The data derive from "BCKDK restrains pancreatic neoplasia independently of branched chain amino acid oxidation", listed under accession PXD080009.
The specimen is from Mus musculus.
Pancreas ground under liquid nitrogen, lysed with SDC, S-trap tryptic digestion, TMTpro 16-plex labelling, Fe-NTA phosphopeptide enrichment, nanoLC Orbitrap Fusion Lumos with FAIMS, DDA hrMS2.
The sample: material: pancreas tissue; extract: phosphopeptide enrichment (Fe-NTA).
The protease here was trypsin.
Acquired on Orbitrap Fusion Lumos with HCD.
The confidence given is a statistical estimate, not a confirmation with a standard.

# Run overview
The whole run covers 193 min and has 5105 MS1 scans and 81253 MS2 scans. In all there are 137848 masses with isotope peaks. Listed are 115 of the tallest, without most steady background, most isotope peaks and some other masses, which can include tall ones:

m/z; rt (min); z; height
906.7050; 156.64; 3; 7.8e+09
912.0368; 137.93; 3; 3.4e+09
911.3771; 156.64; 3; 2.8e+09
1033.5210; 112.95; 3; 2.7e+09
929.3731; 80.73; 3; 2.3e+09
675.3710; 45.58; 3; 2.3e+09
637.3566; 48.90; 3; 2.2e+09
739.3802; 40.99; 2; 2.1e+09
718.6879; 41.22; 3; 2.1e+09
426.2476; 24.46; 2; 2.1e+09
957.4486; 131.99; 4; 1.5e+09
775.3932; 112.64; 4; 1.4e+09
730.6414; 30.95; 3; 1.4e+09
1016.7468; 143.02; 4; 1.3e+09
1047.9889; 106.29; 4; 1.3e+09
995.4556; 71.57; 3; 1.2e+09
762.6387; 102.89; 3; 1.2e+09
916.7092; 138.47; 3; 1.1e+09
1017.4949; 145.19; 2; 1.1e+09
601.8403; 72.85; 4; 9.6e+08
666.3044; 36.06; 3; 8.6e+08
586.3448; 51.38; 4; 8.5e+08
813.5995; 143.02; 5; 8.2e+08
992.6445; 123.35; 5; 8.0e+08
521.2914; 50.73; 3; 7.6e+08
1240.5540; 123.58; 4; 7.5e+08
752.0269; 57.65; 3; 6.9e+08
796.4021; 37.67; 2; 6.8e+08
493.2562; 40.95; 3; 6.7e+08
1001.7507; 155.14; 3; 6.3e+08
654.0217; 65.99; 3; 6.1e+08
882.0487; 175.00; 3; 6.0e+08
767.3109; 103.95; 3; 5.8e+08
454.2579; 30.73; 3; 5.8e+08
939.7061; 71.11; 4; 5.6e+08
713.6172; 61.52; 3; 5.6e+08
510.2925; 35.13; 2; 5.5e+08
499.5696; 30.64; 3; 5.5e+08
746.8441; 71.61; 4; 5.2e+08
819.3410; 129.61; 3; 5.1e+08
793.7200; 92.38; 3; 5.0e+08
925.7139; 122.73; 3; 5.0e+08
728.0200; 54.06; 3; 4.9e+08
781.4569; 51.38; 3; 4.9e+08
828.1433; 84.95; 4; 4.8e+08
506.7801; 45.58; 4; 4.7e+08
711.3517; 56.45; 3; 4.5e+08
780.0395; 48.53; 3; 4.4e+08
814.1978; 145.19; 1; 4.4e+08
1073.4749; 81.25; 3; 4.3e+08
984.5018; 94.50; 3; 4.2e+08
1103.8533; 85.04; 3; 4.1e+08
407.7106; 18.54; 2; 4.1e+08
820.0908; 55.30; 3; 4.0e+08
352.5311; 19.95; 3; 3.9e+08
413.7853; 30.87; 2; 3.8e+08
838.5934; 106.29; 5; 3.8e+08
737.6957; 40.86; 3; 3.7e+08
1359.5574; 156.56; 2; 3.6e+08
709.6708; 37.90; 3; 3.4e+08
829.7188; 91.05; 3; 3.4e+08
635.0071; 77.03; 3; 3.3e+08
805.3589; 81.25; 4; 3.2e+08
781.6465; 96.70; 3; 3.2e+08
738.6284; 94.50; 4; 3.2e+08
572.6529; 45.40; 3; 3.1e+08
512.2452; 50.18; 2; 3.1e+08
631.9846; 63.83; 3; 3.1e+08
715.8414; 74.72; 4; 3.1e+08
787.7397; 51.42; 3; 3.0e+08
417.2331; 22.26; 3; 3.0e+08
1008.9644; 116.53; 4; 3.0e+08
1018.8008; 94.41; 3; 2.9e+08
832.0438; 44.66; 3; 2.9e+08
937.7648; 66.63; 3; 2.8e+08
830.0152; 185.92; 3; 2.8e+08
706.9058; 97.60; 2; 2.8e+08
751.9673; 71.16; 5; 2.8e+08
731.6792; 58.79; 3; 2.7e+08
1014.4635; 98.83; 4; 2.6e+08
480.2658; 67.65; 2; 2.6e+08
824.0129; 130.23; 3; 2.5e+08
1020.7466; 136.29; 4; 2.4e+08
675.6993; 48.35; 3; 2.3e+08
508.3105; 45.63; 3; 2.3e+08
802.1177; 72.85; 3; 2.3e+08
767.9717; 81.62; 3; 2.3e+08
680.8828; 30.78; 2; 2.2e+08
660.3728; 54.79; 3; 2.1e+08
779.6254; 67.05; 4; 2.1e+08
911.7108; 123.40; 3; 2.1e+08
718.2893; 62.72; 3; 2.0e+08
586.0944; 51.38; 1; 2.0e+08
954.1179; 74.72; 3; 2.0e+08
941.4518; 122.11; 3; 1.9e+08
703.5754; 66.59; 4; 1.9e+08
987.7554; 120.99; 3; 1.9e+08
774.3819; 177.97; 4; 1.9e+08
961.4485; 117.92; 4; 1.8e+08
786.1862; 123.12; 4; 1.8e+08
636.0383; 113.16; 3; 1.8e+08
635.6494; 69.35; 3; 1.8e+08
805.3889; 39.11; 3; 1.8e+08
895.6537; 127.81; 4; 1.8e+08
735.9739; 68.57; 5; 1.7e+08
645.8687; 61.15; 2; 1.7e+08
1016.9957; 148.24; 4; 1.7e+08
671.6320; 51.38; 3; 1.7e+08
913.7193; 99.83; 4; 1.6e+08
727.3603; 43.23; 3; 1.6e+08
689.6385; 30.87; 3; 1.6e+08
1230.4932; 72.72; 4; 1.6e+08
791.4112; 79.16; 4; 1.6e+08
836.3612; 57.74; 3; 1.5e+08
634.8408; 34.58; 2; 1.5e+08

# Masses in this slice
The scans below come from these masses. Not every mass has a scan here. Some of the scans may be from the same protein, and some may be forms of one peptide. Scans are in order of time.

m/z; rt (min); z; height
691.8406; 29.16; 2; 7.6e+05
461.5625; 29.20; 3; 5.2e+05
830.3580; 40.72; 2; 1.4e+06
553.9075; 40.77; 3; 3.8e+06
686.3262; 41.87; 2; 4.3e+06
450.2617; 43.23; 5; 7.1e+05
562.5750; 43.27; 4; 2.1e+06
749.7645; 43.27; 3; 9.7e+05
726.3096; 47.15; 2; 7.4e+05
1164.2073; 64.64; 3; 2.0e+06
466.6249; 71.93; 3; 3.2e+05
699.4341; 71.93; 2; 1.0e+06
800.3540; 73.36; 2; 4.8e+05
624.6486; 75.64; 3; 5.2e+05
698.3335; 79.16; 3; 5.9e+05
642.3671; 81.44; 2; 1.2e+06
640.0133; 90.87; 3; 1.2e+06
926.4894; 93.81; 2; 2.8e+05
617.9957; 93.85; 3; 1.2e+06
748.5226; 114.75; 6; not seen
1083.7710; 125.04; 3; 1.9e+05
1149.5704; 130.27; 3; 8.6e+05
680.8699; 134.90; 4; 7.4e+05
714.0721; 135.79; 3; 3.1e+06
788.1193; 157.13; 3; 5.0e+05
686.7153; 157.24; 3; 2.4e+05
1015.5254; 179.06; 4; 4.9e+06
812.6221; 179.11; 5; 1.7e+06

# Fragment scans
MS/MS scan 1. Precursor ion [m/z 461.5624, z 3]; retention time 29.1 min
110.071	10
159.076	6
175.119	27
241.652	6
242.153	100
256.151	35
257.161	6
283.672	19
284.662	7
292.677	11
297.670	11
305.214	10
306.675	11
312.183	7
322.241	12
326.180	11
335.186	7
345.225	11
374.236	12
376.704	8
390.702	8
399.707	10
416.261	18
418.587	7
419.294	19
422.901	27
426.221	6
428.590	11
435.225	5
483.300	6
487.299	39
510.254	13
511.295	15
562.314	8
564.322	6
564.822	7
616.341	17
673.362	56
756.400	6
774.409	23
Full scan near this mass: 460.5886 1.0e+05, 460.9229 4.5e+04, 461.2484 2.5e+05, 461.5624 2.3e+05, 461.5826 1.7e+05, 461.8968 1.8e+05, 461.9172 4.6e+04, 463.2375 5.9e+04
Sequences that fit:
#1 [TMTpro]-S[Phospho]HTGEAAAVR (0.99)
From: Bcl-2-like protein 13 (Bcl2l13, P59017)
Annotated peaks: imm. H at 110.071 | int TG at 159.076 | y1 at 175.119 | b2-H3PO4 2+ at 256.151 | y2-NH3 at 257.161 | intact tag at 305.214 | b3-H3PO4 2+ at 306.675 | b4-H3PO4 2+ at 335.186 | y3 at 345.225 | b5-H3PO4 2+ at 399.707 | y4 at 416.261 | b6-H3PO4 2+ at 435.225 | y5 at 487.299 | b2-H3PO4 at 511.295 | y6 at 616.341 | y7 at 673.362 | y8-H2O at 756.400 | y8 at 774.409

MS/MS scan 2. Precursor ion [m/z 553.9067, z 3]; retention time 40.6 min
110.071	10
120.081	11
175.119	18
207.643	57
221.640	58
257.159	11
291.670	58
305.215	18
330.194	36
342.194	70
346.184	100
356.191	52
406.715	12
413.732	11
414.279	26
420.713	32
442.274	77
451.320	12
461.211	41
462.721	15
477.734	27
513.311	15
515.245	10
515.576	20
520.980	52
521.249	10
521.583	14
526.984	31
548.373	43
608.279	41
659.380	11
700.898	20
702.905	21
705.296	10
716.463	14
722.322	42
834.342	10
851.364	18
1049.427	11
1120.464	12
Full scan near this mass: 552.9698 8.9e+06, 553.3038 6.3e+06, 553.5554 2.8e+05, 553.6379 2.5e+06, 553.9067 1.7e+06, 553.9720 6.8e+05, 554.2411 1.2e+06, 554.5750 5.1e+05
Sequences that fit:
#1 [TMTpro]-HAS[Phospho]EENFDGNR (0.99)
From: Carboxypeptidase B (Cpb1, B2RS76)
Annotated peaks: imm. H at 110.071 | imm. F at 120.081 | y1 at 175.119 | b1 2+ at 221.640 | b2 2+ at 257.159 | b3-H3PO4 2+ at 291.670 | intact tag at 305.215 | y3 at 346.184 | b4-H3PO4 2+ at 356.191 | a1 at 414.279 | b5-H3PO4 2+ at 420.713 | b1 at 442.274 | y4 at 461.211 | b6-H3PO4 2+ at 477.734 | b2 at 513.311 | precursor-H3PO4 3+ at 521.249 | precursor-H3PO4 3+ M+1 at 521.583 | y5 at 608.279 | y6-NH3 at 705.296 | y6 at 722.322 | y7-NH3 at 834.342 | y7 at 851.364 | y9-H3PO4 at 1049.427 | y10-H3PO4 at 1120.464

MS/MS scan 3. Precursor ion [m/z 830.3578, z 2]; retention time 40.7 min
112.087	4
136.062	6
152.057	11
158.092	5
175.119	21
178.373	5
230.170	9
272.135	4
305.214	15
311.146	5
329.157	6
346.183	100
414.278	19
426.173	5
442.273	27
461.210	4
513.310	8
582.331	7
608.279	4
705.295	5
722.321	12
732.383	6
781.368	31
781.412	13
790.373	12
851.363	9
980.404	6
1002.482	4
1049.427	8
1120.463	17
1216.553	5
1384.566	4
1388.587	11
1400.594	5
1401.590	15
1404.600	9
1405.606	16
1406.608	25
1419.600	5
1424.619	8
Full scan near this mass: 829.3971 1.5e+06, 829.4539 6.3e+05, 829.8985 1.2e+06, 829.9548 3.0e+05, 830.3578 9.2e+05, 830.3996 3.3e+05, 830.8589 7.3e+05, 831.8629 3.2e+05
Same neutral mass as scan 2, at another charge and at about the same time. Recurring here: that scan's b1, b2, y1, y3, y4, y5, y6 and y7.
Sequences that fit:
#1 [TMTpro]-HAS[Phospho]EENFDGNR (0.99)
From: Carboxypeptidase B (Cpb1, B2RS76)
Annotated peaks: imm. R-NH3 at 112.087 | y1-NH3 at 158.092 | y1 at 175.119 | y2-NH3 at 272.135 | intact tag at 305.214 | y3-NH3 at 329.157 | y3 at 346.183 | a1 at 414.278 | b1 at 442.273 | y4 at 461.210 | b2 at 513.310 | b3-H3PO4 at 582.331 | y5 at 608.279 | y6-NH3 at 705.295 | y6 at 722.321 | precursor-H3PO4 2+ at 781.368 | y7 at 851.363 | y8 at 980.404 | y9-H3PO4 at 1049.427 | y10-H3PO4 at 1120.463 | b8-H3PO4 at 1216.553

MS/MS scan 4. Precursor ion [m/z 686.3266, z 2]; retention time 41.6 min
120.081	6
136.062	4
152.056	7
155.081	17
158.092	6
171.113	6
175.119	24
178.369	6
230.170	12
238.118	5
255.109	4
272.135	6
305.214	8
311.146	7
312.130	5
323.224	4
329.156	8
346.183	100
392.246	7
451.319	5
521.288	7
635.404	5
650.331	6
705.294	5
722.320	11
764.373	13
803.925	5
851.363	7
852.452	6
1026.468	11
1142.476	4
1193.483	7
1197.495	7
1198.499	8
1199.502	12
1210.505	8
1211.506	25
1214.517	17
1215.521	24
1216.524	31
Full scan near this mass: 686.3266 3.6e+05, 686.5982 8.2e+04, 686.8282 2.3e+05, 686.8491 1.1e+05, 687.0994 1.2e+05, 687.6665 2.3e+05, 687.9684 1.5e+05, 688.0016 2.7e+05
Compared with scan 2, the neutral mass is about 288.06 Da lighter. Shared peaks include scan 2's y1, y3, y6 and y7.
Sequences that fit:
#1 [TMTpro]-SEENFDGNR (0.99)
From: Carboxypeptidase B (Cpb1, B2RS76)
Annotated peaks: imm. F at 120.081 | y1-NH3 at 158.092 | y1 at 175.119 | y2-NH3 at 272.135 | intact tag at 305.214 | y3-NH3 at 329.156 | y3 at 346.183 | b1 at 392.246 | b2 at 521.288 | b3 at 650.331 | y6-NH3 at 705.294 | y6 at 722.320 | b4 at 764.373 | y7 at 851.363 | b6 at 1026.468

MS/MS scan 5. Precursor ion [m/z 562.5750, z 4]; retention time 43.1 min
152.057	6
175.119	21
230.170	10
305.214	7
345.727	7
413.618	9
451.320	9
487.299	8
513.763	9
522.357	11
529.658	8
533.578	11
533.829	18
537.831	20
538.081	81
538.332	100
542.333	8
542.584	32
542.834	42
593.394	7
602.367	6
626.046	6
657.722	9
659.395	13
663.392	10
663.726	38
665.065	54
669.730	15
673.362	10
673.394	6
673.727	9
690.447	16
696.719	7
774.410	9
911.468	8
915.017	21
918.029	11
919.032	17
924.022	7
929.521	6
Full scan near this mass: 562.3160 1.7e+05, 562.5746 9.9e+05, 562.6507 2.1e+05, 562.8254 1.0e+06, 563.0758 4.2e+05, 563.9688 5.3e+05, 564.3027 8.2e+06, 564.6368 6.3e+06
Against scan 1, this peptide measures about 864.61 Da heavier. Shared peaks include that scan's y1, y5, y7 and y8.
Sequences that fit:
#1 [TMTpro]-K[TMTpro]K[TMTpro]S[Phospho]HTGEAAAVR (0.90)
From: Bcl-2-like protein 13 (Bcl2l13, P59017)
Annotated peaks: y1 at 175.119 | intact tag at 305.214 | y5 at 487.299 | precursor-H3PO4 4+ at 538.081 | precursor-H3PO4 4+ M+1 at 538.332 | y7 at 673.362 | y8 at 774.410 | y9 at 911.468

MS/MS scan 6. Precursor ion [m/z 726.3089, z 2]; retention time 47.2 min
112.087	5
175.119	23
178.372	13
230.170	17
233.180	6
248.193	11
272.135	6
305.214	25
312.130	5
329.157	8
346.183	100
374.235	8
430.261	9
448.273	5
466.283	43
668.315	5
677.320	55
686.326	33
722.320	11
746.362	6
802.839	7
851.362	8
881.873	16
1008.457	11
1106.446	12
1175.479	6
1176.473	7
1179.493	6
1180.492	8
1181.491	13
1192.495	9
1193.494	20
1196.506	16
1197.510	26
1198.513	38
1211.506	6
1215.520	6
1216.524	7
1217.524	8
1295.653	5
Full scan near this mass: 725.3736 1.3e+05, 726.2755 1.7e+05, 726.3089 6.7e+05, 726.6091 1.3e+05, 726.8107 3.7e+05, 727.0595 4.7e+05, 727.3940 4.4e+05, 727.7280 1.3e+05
Compared with scan 4, the neutral mass is about 79.96 Da heavier. Recurring here: scan 4's y1, y3, y6 and y7.
Sequences that fit:
#1 [TMTpro]-S[Phospho]EENFDGNR (0.99)
From: Carboxypeptidase B (Cpb1, B2RS76)
Annotated peaks: imm. R-NH3 at 112.087 | y1 at 175.119 | y2-NH3 at 272.135 | intact tag at 305.214 | y3-NH3 at 329.157 | y3 at 346.183 | precursor-H3PO4 2+ at 677.320 | y6 at 722.320 | b4-H3PO4 at 746.362 | y7 at 851.362 | b6-H3PO4 at 1008.457

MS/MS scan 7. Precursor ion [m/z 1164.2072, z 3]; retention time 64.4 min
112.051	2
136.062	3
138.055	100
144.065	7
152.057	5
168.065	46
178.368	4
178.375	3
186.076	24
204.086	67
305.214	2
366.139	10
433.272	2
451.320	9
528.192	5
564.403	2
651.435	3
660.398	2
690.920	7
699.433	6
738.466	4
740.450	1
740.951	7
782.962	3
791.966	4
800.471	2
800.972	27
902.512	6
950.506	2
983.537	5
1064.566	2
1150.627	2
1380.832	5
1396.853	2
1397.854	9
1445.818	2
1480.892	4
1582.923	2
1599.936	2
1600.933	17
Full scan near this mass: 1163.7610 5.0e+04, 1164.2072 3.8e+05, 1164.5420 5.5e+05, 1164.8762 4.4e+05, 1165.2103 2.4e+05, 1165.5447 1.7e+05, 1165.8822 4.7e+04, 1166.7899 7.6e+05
Sequences that fit:
#1 [TMTpro]-QN[Glycan:HexNAc4Hex7Fuc1]LSSIK[TMTpro] (0.90)
From: Carboxypeptidase B (Cpb1, B2RS76)
Annotated peaks: oxonium HexNAc fragment at 138.055 | oxonium HexNAc fragment at 144.065 | oxonium HexNAc-2H2O at 168.065 | oxonium HexNAc-H2O at 186.076 | oxonium HexNAc at 204.086 | intact tag at 305.214 | oxonium HexHexNAc at 366.139 | b1 at 433.272 | y1 at 451.320 | oxonium Hex2HexNAc at 528.192 | y2 at 564.403 | y3 at 651.435 | b3 at 660.398 | Y0 2+ at 699.433 | y4 at 738.466 | Y1 2+ at 800.972 | Y2 2+ at 902.512 | Y3 2+ at 983.537 | Y4 2+ at 1064.566 | Y0 at 1397.854 | Y1 at 1600.933

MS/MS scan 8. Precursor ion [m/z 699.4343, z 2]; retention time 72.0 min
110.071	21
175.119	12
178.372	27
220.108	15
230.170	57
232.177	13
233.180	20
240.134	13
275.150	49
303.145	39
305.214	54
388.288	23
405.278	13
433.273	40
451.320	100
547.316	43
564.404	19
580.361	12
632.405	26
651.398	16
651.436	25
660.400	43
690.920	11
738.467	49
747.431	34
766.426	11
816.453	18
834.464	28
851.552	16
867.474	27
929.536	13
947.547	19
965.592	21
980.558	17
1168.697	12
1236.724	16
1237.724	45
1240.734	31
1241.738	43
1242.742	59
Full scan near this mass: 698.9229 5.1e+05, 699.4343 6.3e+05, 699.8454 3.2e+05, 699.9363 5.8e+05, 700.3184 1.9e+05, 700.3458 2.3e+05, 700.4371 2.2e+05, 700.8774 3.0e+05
Sequences that fit:
#1 [TMTpro]-QNLSSIK[TMTpro] (0.99)
From: Carboxypeptidase B (Cpb1, B2RS76)
Annotated peaks: intact tag at 305.214 | a1 at 405.278 | b1 at 433.273 | y1 at 451.320 | b2 at 547.316 | y2 at 564.404 | a3 at 632.405 | y3 at 651.436 | b3 at 660.400 | precursor-NH3 2+ at 690.920 | y4 at 738.467 | b4 at 747.431 | b5-H2O at 816.453 | b5 at 834.464 | y5 at 851.552 | b6-H2O at 929.536 | b6 at 947.547 | y6 at 965.592

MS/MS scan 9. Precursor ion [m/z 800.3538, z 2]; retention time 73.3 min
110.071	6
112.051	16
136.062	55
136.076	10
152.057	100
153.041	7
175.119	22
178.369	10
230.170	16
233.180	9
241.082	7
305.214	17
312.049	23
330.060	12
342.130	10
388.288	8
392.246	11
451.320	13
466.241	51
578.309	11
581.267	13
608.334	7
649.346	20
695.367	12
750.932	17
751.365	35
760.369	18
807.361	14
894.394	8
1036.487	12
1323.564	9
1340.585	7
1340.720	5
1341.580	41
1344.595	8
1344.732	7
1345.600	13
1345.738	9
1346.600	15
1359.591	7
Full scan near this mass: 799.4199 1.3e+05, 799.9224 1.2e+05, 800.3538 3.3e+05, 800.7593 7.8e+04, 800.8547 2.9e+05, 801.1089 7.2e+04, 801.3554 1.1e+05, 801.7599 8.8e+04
Sequences that fit:
#1 [TMTpro]-SFS[Phospho]SPEDYQR (0.90)
#2 [TMTpro]-SFSS[Phospho]PEDYQR (0.05)
From: RNA-binding protein 7 (Rbm7, Q9CQT2)
Annotated peaks, assuming the first: imm. Y at 136.076 | y1 at 175.119 | intact tag at 305.214 | int PED at 342.130 | b1 at 392.246 | y3 at 466.241 | y4 at 581.267 | b3-H3PO4 at 608.334 | b4-H3PO4 at 695.367 | precursor-H3PO4 2+ at 751.365 | y6 at 807.361 | y7 at 894.394 | b7-H3PO4 at 1036.487

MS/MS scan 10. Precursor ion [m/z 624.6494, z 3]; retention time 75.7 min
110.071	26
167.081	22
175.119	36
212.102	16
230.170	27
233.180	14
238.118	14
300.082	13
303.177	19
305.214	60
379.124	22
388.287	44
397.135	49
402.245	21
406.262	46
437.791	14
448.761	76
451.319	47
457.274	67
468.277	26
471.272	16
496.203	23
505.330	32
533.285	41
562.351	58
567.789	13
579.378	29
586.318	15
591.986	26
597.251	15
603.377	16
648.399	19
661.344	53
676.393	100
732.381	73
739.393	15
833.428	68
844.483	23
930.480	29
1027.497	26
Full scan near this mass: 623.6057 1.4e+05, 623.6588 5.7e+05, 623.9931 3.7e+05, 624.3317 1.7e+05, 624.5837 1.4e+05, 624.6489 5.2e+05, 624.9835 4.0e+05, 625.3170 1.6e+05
Sequences that fit:
#1 [TMTpro]-TVGNVS[Phospho]PTAQMVQR (0.99)
From: RNA-binding protein 7 (Rbm7, Q9CQT2)
Annotated peaks: y1 at 175.119 | y2 at 303.177 | intact tag at 305.214 | y3 at 402.245 | b1 at 406.262 | b2 at 505.330 | y4 at 533.285 | b3 at 562.351 | precursor-H3PO4 3+ at 591.986 | a4 at 648.399 | y5 at 661.344 | b4 at 676.393 | y6 at 732.381 | y7 at 833.428 | b6-H3PO4 at 844.483 | y8 at 930.480

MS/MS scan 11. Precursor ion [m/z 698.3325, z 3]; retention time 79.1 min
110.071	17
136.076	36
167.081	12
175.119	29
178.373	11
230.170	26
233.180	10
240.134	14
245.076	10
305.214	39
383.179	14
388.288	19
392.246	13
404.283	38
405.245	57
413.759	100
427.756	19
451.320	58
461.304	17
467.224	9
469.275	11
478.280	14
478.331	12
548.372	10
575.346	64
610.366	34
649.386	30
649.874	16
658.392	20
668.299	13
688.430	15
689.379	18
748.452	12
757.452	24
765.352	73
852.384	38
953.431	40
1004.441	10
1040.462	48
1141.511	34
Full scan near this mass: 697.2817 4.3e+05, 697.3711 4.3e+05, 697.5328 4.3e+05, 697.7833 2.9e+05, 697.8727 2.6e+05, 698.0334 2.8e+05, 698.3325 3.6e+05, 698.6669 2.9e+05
Sequences that fit:
#1 [TMTpro]-VGNLS[Phospho]PTSTSPNSYER (0.99)
From: RNA-binding protein 7 (Rbm7, Q9CQT2)
Annotated peaks: imm. Y at 136.076 | y1 at 175.119 | intact tag at 305.214 | y6 2+ at 383.179 | b1 at 404.283 | b2 at 461.304 | y3 at 467.224 | b3 at 575.346 | y5 at 668.299 | b4 at 688.430 | b5-H3PO4 at 757.452 | y6 at 765.352 | y7 at 852.384 | y8 at 953.431 | y9 at 1040.462 | y10 at 1141.511

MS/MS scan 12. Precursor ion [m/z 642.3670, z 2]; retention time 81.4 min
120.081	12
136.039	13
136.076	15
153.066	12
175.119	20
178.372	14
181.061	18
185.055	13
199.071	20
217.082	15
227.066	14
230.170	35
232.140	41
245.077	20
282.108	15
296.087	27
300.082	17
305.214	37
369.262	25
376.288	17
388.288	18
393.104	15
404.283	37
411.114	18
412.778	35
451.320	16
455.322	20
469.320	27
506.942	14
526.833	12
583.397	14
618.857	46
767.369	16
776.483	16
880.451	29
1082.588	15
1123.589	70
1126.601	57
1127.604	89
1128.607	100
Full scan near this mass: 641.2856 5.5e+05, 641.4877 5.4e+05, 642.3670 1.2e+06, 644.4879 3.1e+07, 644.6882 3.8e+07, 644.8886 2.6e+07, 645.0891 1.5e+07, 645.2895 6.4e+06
Sequences that fit:
#1 [TMTpro]-VIGTTFEGR (0.99)
From: Carboxypeptidase B (Cpb1, B2RS76)
Annotated peaks: imm. F at 120.081 | y1 at 175.119 | y2 at 232.140 | intact tag at 305.214 | a1 at 376.288 | b1 at 404.283 | y7 at 767.369 | b5 at 776.483 | y8 at 880.451

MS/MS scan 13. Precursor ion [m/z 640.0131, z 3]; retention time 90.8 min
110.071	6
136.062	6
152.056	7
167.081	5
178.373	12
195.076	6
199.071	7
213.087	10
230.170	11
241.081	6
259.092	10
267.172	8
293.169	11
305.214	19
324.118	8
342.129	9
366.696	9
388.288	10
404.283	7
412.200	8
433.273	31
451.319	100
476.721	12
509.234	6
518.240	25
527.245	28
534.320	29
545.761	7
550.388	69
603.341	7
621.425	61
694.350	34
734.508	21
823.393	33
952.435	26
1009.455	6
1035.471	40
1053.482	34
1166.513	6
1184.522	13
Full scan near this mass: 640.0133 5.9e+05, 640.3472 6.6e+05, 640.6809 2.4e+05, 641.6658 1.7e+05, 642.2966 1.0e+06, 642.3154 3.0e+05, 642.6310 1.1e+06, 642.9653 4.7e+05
Sequences that fit:
#1 [TMTpro]-QTC[Carbamidomethyl]EETMLAVK[TMTpro] (0.99)
From: Carboxypeptidase B (Cpb1, B2RS76)
Annotated peaks: int EE-H2O at 241.081 | int EE at 259.092 | intact tag at 305.214 | b1 at 433.273 | y1 at 451.319 | b2 at 534.320 | y2 at 550.388 | y3 at 621.425 | b3 at 694.350 | y4 at 734.508 | b4 at 823.393 | b5 at 952.435 | b6-H2O at 1035.471 | b6 at 1053.482 | b7-H2O at 1166.513 | b7 at 1184.522

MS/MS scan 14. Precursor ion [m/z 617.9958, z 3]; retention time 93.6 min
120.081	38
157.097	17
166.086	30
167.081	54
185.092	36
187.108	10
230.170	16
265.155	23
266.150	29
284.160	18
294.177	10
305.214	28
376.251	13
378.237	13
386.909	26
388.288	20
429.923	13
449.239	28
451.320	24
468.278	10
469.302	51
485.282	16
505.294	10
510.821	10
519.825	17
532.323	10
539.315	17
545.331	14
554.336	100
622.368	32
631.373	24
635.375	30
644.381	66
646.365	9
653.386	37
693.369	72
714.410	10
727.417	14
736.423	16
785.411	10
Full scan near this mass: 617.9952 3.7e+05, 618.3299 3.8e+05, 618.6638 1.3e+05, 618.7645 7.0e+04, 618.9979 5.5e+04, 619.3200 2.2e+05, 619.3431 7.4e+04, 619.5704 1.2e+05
Sequences that fit:
#1 [TMTpro]-AEK[TMTpro]TS[Phospho]PTPSVF (0.90)
#2 [TMTpro]-AEK[TMTpro]T[Phospho]SPTPSVF (0.05)
From: Bcl-2-like protein 13 (Bcl2l13, P59017)
Annotated peaks, assuming the first: imm. F at 120.081 | int PS-CO at 157.097 | y1 at 166.086 | int PS-H2O at 167.081 | int PS at 185.092 | int SV at 187.108 | y2 at 265.155 | int PSV-H2O at 266.150 | int PSV at 284.160 | intact tag at 305.214 | b1 at 376.251 | y4 at 449.239 | b3 2+ at 469.302 | b2 at 505.294 | b4-H2O 2+ at 510.821 | b4 2+ at 519.825 | b5-H3PO4 2+ at 554.336 | b7-H3PO4 2+ at 653.386 | b7-H2O 2+ at 693.369 | b9-H2O 2+ at 785.411

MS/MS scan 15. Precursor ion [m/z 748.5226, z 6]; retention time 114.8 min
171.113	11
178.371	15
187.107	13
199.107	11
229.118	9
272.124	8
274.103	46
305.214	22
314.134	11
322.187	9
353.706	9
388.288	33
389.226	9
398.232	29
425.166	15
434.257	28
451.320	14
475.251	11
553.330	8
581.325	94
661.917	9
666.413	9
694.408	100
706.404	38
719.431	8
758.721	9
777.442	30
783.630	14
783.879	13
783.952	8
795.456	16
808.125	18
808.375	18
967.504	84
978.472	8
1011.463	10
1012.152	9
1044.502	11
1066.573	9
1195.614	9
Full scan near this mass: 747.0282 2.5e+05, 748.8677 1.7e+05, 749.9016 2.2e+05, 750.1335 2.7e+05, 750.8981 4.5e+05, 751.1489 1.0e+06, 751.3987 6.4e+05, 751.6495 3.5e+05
Sequences that fit: unknown

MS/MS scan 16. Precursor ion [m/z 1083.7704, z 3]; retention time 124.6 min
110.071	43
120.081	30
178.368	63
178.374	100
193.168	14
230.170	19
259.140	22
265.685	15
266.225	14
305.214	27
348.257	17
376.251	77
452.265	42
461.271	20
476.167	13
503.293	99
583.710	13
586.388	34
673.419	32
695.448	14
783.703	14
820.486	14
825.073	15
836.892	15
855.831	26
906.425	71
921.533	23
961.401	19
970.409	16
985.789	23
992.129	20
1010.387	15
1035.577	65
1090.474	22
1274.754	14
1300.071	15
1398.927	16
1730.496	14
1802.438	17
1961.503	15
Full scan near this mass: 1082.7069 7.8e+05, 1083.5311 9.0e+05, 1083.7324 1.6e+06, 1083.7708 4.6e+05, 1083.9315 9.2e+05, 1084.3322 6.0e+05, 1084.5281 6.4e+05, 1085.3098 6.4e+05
Sequences that fit: unknown

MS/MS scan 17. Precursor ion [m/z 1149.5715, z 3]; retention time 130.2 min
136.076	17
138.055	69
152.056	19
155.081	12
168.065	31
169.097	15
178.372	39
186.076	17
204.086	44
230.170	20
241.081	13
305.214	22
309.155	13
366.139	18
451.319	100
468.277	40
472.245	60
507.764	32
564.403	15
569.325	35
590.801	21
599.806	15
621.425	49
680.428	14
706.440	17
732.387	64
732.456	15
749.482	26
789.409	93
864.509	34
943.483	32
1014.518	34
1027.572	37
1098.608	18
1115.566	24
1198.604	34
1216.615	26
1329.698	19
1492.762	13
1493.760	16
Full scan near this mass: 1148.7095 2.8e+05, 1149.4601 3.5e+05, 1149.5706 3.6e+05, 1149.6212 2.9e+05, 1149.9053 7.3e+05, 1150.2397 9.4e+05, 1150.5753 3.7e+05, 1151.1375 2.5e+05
Sequences that fit:
#1 [TMTpro]-YTYGPGATTIYPAAGGSDDWAYDQGIK[TMTpro] (0.99)
From: Carboxypeptidase B (Cpb1, B2RS76)
Annotated peaks: imm. Y at 136.076 | int GP at 155.081 | int PA at 169.097 | intact tag at 305.214 | y1 at 451.319 | b1 at 468.277 | y2 at 564.403 | b2 at 569.325 | y3 at 621.425 | b3 at 732.387 | y4-NH3 at 732.456 | y4 at 749.482 | b4 at 789.409 | y5 at 864.509 | b6 at 943.483 | b7 at 1014.518 | y6 at 1027.572 | y7 at 1098.608 | b8 at 1115.566 | b9-H2O at 1198.604 | b9 at 1216.615 | b10 at 1329.698 | b11 at 1492.762 | b11 M+1 at 1493.760

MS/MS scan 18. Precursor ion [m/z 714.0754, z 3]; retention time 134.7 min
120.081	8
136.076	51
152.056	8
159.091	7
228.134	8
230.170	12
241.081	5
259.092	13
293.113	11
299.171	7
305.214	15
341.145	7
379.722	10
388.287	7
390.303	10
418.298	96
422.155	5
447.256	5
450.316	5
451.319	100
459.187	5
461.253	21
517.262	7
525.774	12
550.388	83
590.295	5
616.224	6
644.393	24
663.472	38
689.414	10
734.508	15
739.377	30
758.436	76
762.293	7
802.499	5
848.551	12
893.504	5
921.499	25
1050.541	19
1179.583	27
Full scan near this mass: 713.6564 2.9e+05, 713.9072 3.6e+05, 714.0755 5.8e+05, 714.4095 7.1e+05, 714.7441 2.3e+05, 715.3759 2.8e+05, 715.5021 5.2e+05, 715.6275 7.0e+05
Sequences that fit:
#1 [TMTpro]-LPENYEELNALVK[TMTpro] (0.99)
From: Carboxypeptidase B (Cpb1, B2RS76)
Annotated peaks: imm. Y at 136.076 | int LN at 228.134 | int EE-H2O at 241.081 | int EE at 259.092 | int YE at 293.113 | int LNA at 299.171 | intact tag at 305.214 | int PEN at 341.145 | a1 at 390.303 | b1 at 418.298 | int YEE at 422.155 | y1 at 451.319 | y2 at 550.388 | b3 at 644.393 | y3 at 663.472 | y4 at 734.508 | b4 at 758.436 | int PENYEE at 762.293 | y5 at 848.551 | a5 at 893.504 | b5 at 921.499 | b6 at 1050.541 | b7 at 1179.583

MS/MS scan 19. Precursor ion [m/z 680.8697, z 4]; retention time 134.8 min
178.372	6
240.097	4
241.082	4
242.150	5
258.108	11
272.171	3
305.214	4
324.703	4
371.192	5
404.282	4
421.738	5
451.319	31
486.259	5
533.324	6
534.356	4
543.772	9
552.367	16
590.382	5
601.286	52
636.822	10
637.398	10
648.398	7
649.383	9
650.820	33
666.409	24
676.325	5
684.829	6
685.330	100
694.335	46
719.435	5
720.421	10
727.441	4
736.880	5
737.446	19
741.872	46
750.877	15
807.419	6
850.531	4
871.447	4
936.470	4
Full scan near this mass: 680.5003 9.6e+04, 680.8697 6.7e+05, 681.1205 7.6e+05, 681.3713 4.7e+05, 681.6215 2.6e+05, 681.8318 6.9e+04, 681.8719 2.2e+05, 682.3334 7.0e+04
Sequences that fit:
#1 [TMTpro]-VSVHDEDDVSLIQELANTK[TMTpro] (0.99)
From: Carboxypeptidase B (Cpb1, B2RS76)
Annotated peaks: int QE-H2O at 240.097 | int IQ at 242.150 | int QE at 258.108 | intact tag at 305.214 | y3-H2O 2+ at 324.703 | int IQE at 371.192 | b1 at 404.282 | b5 2+ at 421.738 | y1 at 451.319 | b6 2+ at 486.259 | y2-H2O at 534.356 | b7 2+ at 543.772 | y2 at 552.367 | b3 at 590.382 | b8 2+ at 601.286 | y3-H2O at 648.398 | y3-NH3 at 649.383 | b9 2+ at 650.820 | y3 at 666.409 | b10-H2O 2+ at 685.330 | b10 2+ at 694.335 | y4-H2O at 719.435 | y4-NH3 at 720.421 | b4 at 727.441 | y4 at 737.446 | b11-H2O 2+ at 741.872 | b11 2+ at 750.877 | b12 2+ at 807.419 | y5 at 850.531 | b13 2+ at 871.447

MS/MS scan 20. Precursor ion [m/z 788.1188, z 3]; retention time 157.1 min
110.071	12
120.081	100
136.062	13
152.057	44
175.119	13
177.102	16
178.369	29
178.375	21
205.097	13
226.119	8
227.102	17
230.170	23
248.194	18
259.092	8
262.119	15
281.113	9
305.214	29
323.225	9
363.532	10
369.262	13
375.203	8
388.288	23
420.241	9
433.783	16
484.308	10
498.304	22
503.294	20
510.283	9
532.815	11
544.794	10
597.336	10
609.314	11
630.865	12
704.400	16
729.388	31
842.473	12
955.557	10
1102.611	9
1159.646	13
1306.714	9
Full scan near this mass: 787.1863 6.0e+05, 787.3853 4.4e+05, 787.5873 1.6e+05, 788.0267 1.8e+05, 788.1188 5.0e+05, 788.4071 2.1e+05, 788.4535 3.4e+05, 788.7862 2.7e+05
Sequences that fit:
#1 [TMTpro]-DK[TMTpro]GFFGFLLPESQIR (0.99)
From: Carboxypeptidase B (Cpb1, B2RS76)
Annotated peaks: imm. F at 120.081 | y1 at 175.119 | intact tag at 305.214 | b1 at 420.241 | y4 at 503.294 | b6 2+ at 630.865 | b7 2+ at 704.400 | y6 at 729.388 | y7 at 842.473 | y8 at 955.557 | y10 at 1159.646 | y11 at 1306.714

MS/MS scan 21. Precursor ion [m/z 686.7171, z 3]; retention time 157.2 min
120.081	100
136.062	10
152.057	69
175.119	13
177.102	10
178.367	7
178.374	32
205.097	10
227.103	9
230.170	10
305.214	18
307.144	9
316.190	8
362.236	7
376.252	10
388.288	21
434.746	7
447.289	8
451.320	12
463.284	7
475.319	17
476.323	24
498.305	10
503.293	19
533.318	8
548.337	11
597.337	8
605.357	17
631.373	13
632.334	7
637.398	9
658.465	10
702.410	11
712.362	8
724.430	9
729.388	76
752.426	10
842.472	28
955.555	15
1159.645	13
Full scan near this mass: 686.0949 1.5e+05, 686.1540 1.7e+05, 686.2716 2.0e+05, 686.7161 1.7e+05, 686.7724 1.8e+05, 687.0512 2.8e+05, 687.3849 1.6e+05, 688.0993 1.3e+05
Against scan 20, the neutral mass is about 304.21 Da lighter. The peaks in common include scan 20's y1, y4, y6, y7, y8 and y10.
Sequences that fit:
#1 DK[TMTpro]GFFGFLLPESQIR (0.99)
From: Carboxypeptidase B (Cpb1, B2RS76)
Annotated peaks: imm. F at 120.081 | y1 at 175.119 | int GF-CO at 177.102 | int GF at 205.097 | int PE at 227.103 | intact tag at 305.214 | y4 at 503.293 | b2 at 548.337 | b3 at 605.357 | y5 at 632.334 | int K[TMTpro]GF at 637.398 | y6-NH3 at 712.362 | a4 at 724.430 | y6 at 729.388 | b4 at 752.426 | y7 at 842.472 | y8 at 955.555 | y10 at 1159.645

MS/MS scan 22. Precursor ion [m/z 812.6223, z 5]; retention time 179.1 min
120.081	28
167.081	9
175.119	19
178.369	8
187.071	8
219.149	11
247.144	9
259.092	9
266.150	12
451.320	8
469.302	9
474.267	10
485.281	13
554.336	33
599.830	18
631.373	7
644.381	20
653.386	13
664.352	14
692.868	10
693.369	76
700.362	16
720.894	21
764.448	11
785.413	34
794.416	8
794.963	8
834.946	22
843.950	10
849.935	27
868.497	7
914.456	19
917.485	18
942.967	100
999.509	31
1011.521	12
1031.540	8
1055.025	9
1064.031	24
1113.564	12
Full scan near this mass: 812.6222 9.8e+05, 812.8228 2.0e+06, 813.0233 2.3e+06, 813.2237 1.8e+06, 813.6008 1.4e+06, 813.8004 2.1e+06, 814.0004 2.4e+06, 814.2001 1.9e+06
Sequences that fit:
#1 [TMTpro]-AEK[TMTpro]TS[Phospho]PTPSVFVELGEEELEAVTARPEAVER (0.85)
#2 [TMTpro]-AEK[TMTpro]T[Phospho]SPTPSVFVELGEEELEAVTARPEAVER (0.10)
#3 [TMTpro]-AEK[TMTpro]TSPT[Phospho]PSVFVELGEEELEAVTARPEAVER (0.05)
From: Bcl-2-like protein 13 (Bcl2l13, P59017)
Annotated peaks, assuming the first: imm. F at 120.081 | y1 at 175.119 | int GE at 187.071 | int VF-CO at 219.149 | int VF at 247.144 | int EE at 259.092 | b3 2+ at 469.302 | y4 at 474.267 | b5-H3PO4 2+ at 554.336 | y11 2+ at 599.830 | b7-H3PO4 2+ at 653.386 | y12 2+ at 664.352 | b7-H2O 2+ at 693.369 | y6 at 700.362 | y13 2+ at 720.894 | y14 2+ at 785.413 | b9 2+ at 794.416 | b10-H3PO4 2+ at 794.963 | b10-H2O 2+ at 834.946 | b10 2+ at 843.950 | y15 2+ at 849.935 | b11-H3PO4 2+ at 868.497 | y16 2+ at 914.456 | b11 2+ at 917.485 | y17 2+ at 942.967 | y18 2+ at 999.509 | y9-NH3 at 1011.521 | b13 2+ at 1031.540 | y19-H2O 2+ at 1055.025 | y19 2+ at 1064.031 | y20 2+ at 1113.564

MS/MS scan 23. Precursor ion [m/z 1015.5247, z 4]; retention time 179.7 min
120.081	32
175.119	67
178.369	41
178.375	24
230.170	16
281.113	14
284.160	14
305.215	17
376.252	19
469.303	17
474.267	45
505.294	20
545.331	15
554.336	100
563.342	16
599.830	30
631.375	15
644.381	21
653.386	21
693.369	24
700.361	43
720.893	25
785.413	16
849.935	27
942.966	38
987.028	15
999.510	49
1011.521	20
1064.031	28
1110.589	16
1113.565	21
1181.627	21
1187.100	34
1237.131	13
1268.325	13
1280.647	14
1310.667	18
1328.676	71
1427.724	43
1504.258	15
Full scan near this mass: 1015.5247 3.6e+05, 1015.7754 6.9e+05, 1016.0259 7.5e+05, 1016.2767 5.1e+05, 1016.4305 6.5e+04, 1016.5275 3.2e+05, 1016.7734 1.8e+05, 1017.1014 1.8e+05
Same neutral mass as scan 22, at another charge. Shared peaks include that scan's y11 2+, y13 2+, y14 2+, y15 2+, y17 2+, y18 2+, y19 2+ and y20 2+.
Sequences that fit:
#1 [TMTpro]-AEK[TMTpro]TS[Phospho]PTPSVFVELGEEELEAVTARPEAVER (0.85)
#2 [TMTpro]-AEK[TMTpro]TSPT[Phospho]PSVFVELGEEELEAVTARPEAVER (0.10)
#3 [TMTpro]-AEK[TMTpro]T[Phospho]SPTPSVFVELGEEELEAVTARPEAVER (0.05)
From: Bcl-2-like protein 13 (Bcl2l13, P59017)
Annotated peaks, assuming the first: imm. F at 120.081 | y1 at 175.119 | int PSV at 284.160 | intact tag at 305.215 | b1 at 376.252 | b3 2+ at 469.303 | y4 at 474.267 | b2 at 505.294 | b5-H3PO4 2+ at 554.336 | y11 2+ at 599.830 | b7-H3PO4 2+ at 653.386 | b7-H2O 2+ at 693.369 | y6 at 700.361 | y13 2+ at 720.893 | y14 2+ at 785.413 | y15 2+ at 849.935 | y17 2+ at 942.966 | y18 2+ at 999.510 | y9-NH3 at 1011.521 | y19 2+ at 1064.031 | y10-NH3 at 1110.589 | y20 2+ at 1113.565 | y11-NH3 at 1181.627 | y21 2+ at 1187.100 | b17-NH3 2+ at 1237.131 | y12-NH3 at 1310.667 | y24 2+ at 1328.676 | y26 2+ at 1427.724

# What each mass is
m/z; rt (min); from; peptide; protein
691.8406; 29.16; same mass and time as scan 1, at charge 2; [TMTpro]-S[Phospho]HTGEAAAVR; Bcl2l13
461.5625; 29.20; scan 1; [TMTpro]-S[Phospho]HTGEAAAVR; Bcl2l13
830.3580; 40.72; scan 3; [TMTpro]-HAS[Phospho]EENFDGNR; Cpb1
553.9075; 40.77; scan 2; [TMTpro]-HAS[Phospho]EENFDGNR; Cpb1
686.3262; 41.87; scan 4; [TMTpro]-SEENFDGNR; Cpb1
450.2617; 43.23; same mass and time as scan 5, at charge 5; [TMTpro]-K[TMTpro]K[TMTpro]S[Phospho]HTGEAAAVR; Bcl2l13
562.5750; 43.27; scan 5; [TMTpro]-K[TMTpro]K[TMTpro]S[Phospho]HTGEAAAVR; Bcl2l13
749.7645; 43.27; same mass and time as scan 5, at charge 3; [TMTpro]-K[TMTpro]K[TMTpro]S[Phospho]HTGEAAAVR; Bcl2l13
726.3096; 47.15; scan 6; [TMTpro]-S[Phospho]EENFDGNR; Cpb1
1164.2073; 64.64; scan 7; [TMTpro]-QN[Glycan:HexNAc4Hex7Fuc1]LSSIK[TMTpro]; Cpb1
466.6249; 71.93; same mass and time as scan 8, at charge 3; [TMTpro]-QNLSSIK[TMTpro]; Cpb1
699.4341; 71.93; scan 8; [TMTpro]-QNLSSIK[TMTpro]; Cpb1
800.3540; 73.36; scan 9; [TMTpro]-SFS[Phospho]SPEDYQR (site uncertain); Rbm7
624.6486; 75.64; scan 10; [TMTpro]-TVGNVS[Phospho]PTAQMVQR; Rbm7
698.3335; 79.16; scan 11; [TMTpro]-VGNLS[Phospho]PTSTSPNSYER; Rbm7
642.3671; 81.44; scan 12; [TMTpro]-VIGTTFEGR; Cpb1
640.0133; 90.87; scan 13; [TMTpro]-QTC[Carbamidomethyl]EETMLAVK[TMTpro]; Cpb1
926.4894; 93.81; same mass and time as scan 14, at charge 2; [TMTpro]-AEK[TMTpro]TS[Phospho]PTPSVF (site uncertain); Bcl2l13
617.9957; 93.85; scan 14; [TMTpro]-AEK[TMTpro]TS[Phospho]PTPSVF (site uncertain); Bcl2l13
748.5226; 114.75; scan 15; unknown; -
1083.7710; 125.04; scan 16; unknown; -
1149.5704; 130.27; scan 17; [TMTpro]-YTYGPGATTIYPAAGGSDDWAYDQGIK[TMTpro]; Cpb1
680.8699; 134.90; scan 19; [TMTpro]-VSVHDEDDVSLIQELANTK[TMTpro]; Cpb1
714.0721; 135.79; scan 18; [TMTpro]-LPENYEELNALVK[TMTpro]; Cpb1
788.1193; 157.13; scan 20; [TMTpro]-DK[TMTpro]GFFGFLLPESQIR; Cpb1
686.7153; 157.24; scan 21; DK[TMTpro]GFFGFLLPESQIR; Cpb1
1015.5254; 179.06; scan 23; [TMTpro]-AEK[TMTpro]TS[Phospho]PTPSVFVELGEEELEAVTARPEAVER (site uncertain); Bcl2l13
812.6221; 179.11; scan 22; [TMTpro]-AEK[TMTpro]TS[Phospho]PTPSVFVELGEEELEAVTARPEAVER (site uncertain); Bcl2l13

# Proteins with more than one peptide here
- Scans 1, 5, 14, 22 and 23: 4 peptides of Bcl-2-like protein 13 (Bcl2l13, P59017). These scans cover residues 339-369 and 385-396 of its 434 residues.
- Scans 2, 3, 4, 6, 7, 8, 12, 13, 17, 18, 19, 20 and 21: 9 peptides of Carboxypeptidase B (Cpb1, B2RS76). These scans cover residues 14-24, 28-46, 142-150, 290-296, 318-330, 344-370 and 379-404 of its 415 residues.
- Scans 9, 10 and 11: 3 peptides of RNA-binding protein 7 (Rbm7, Q9CQT2). These scans cover residues 104-143 of its 265 residues.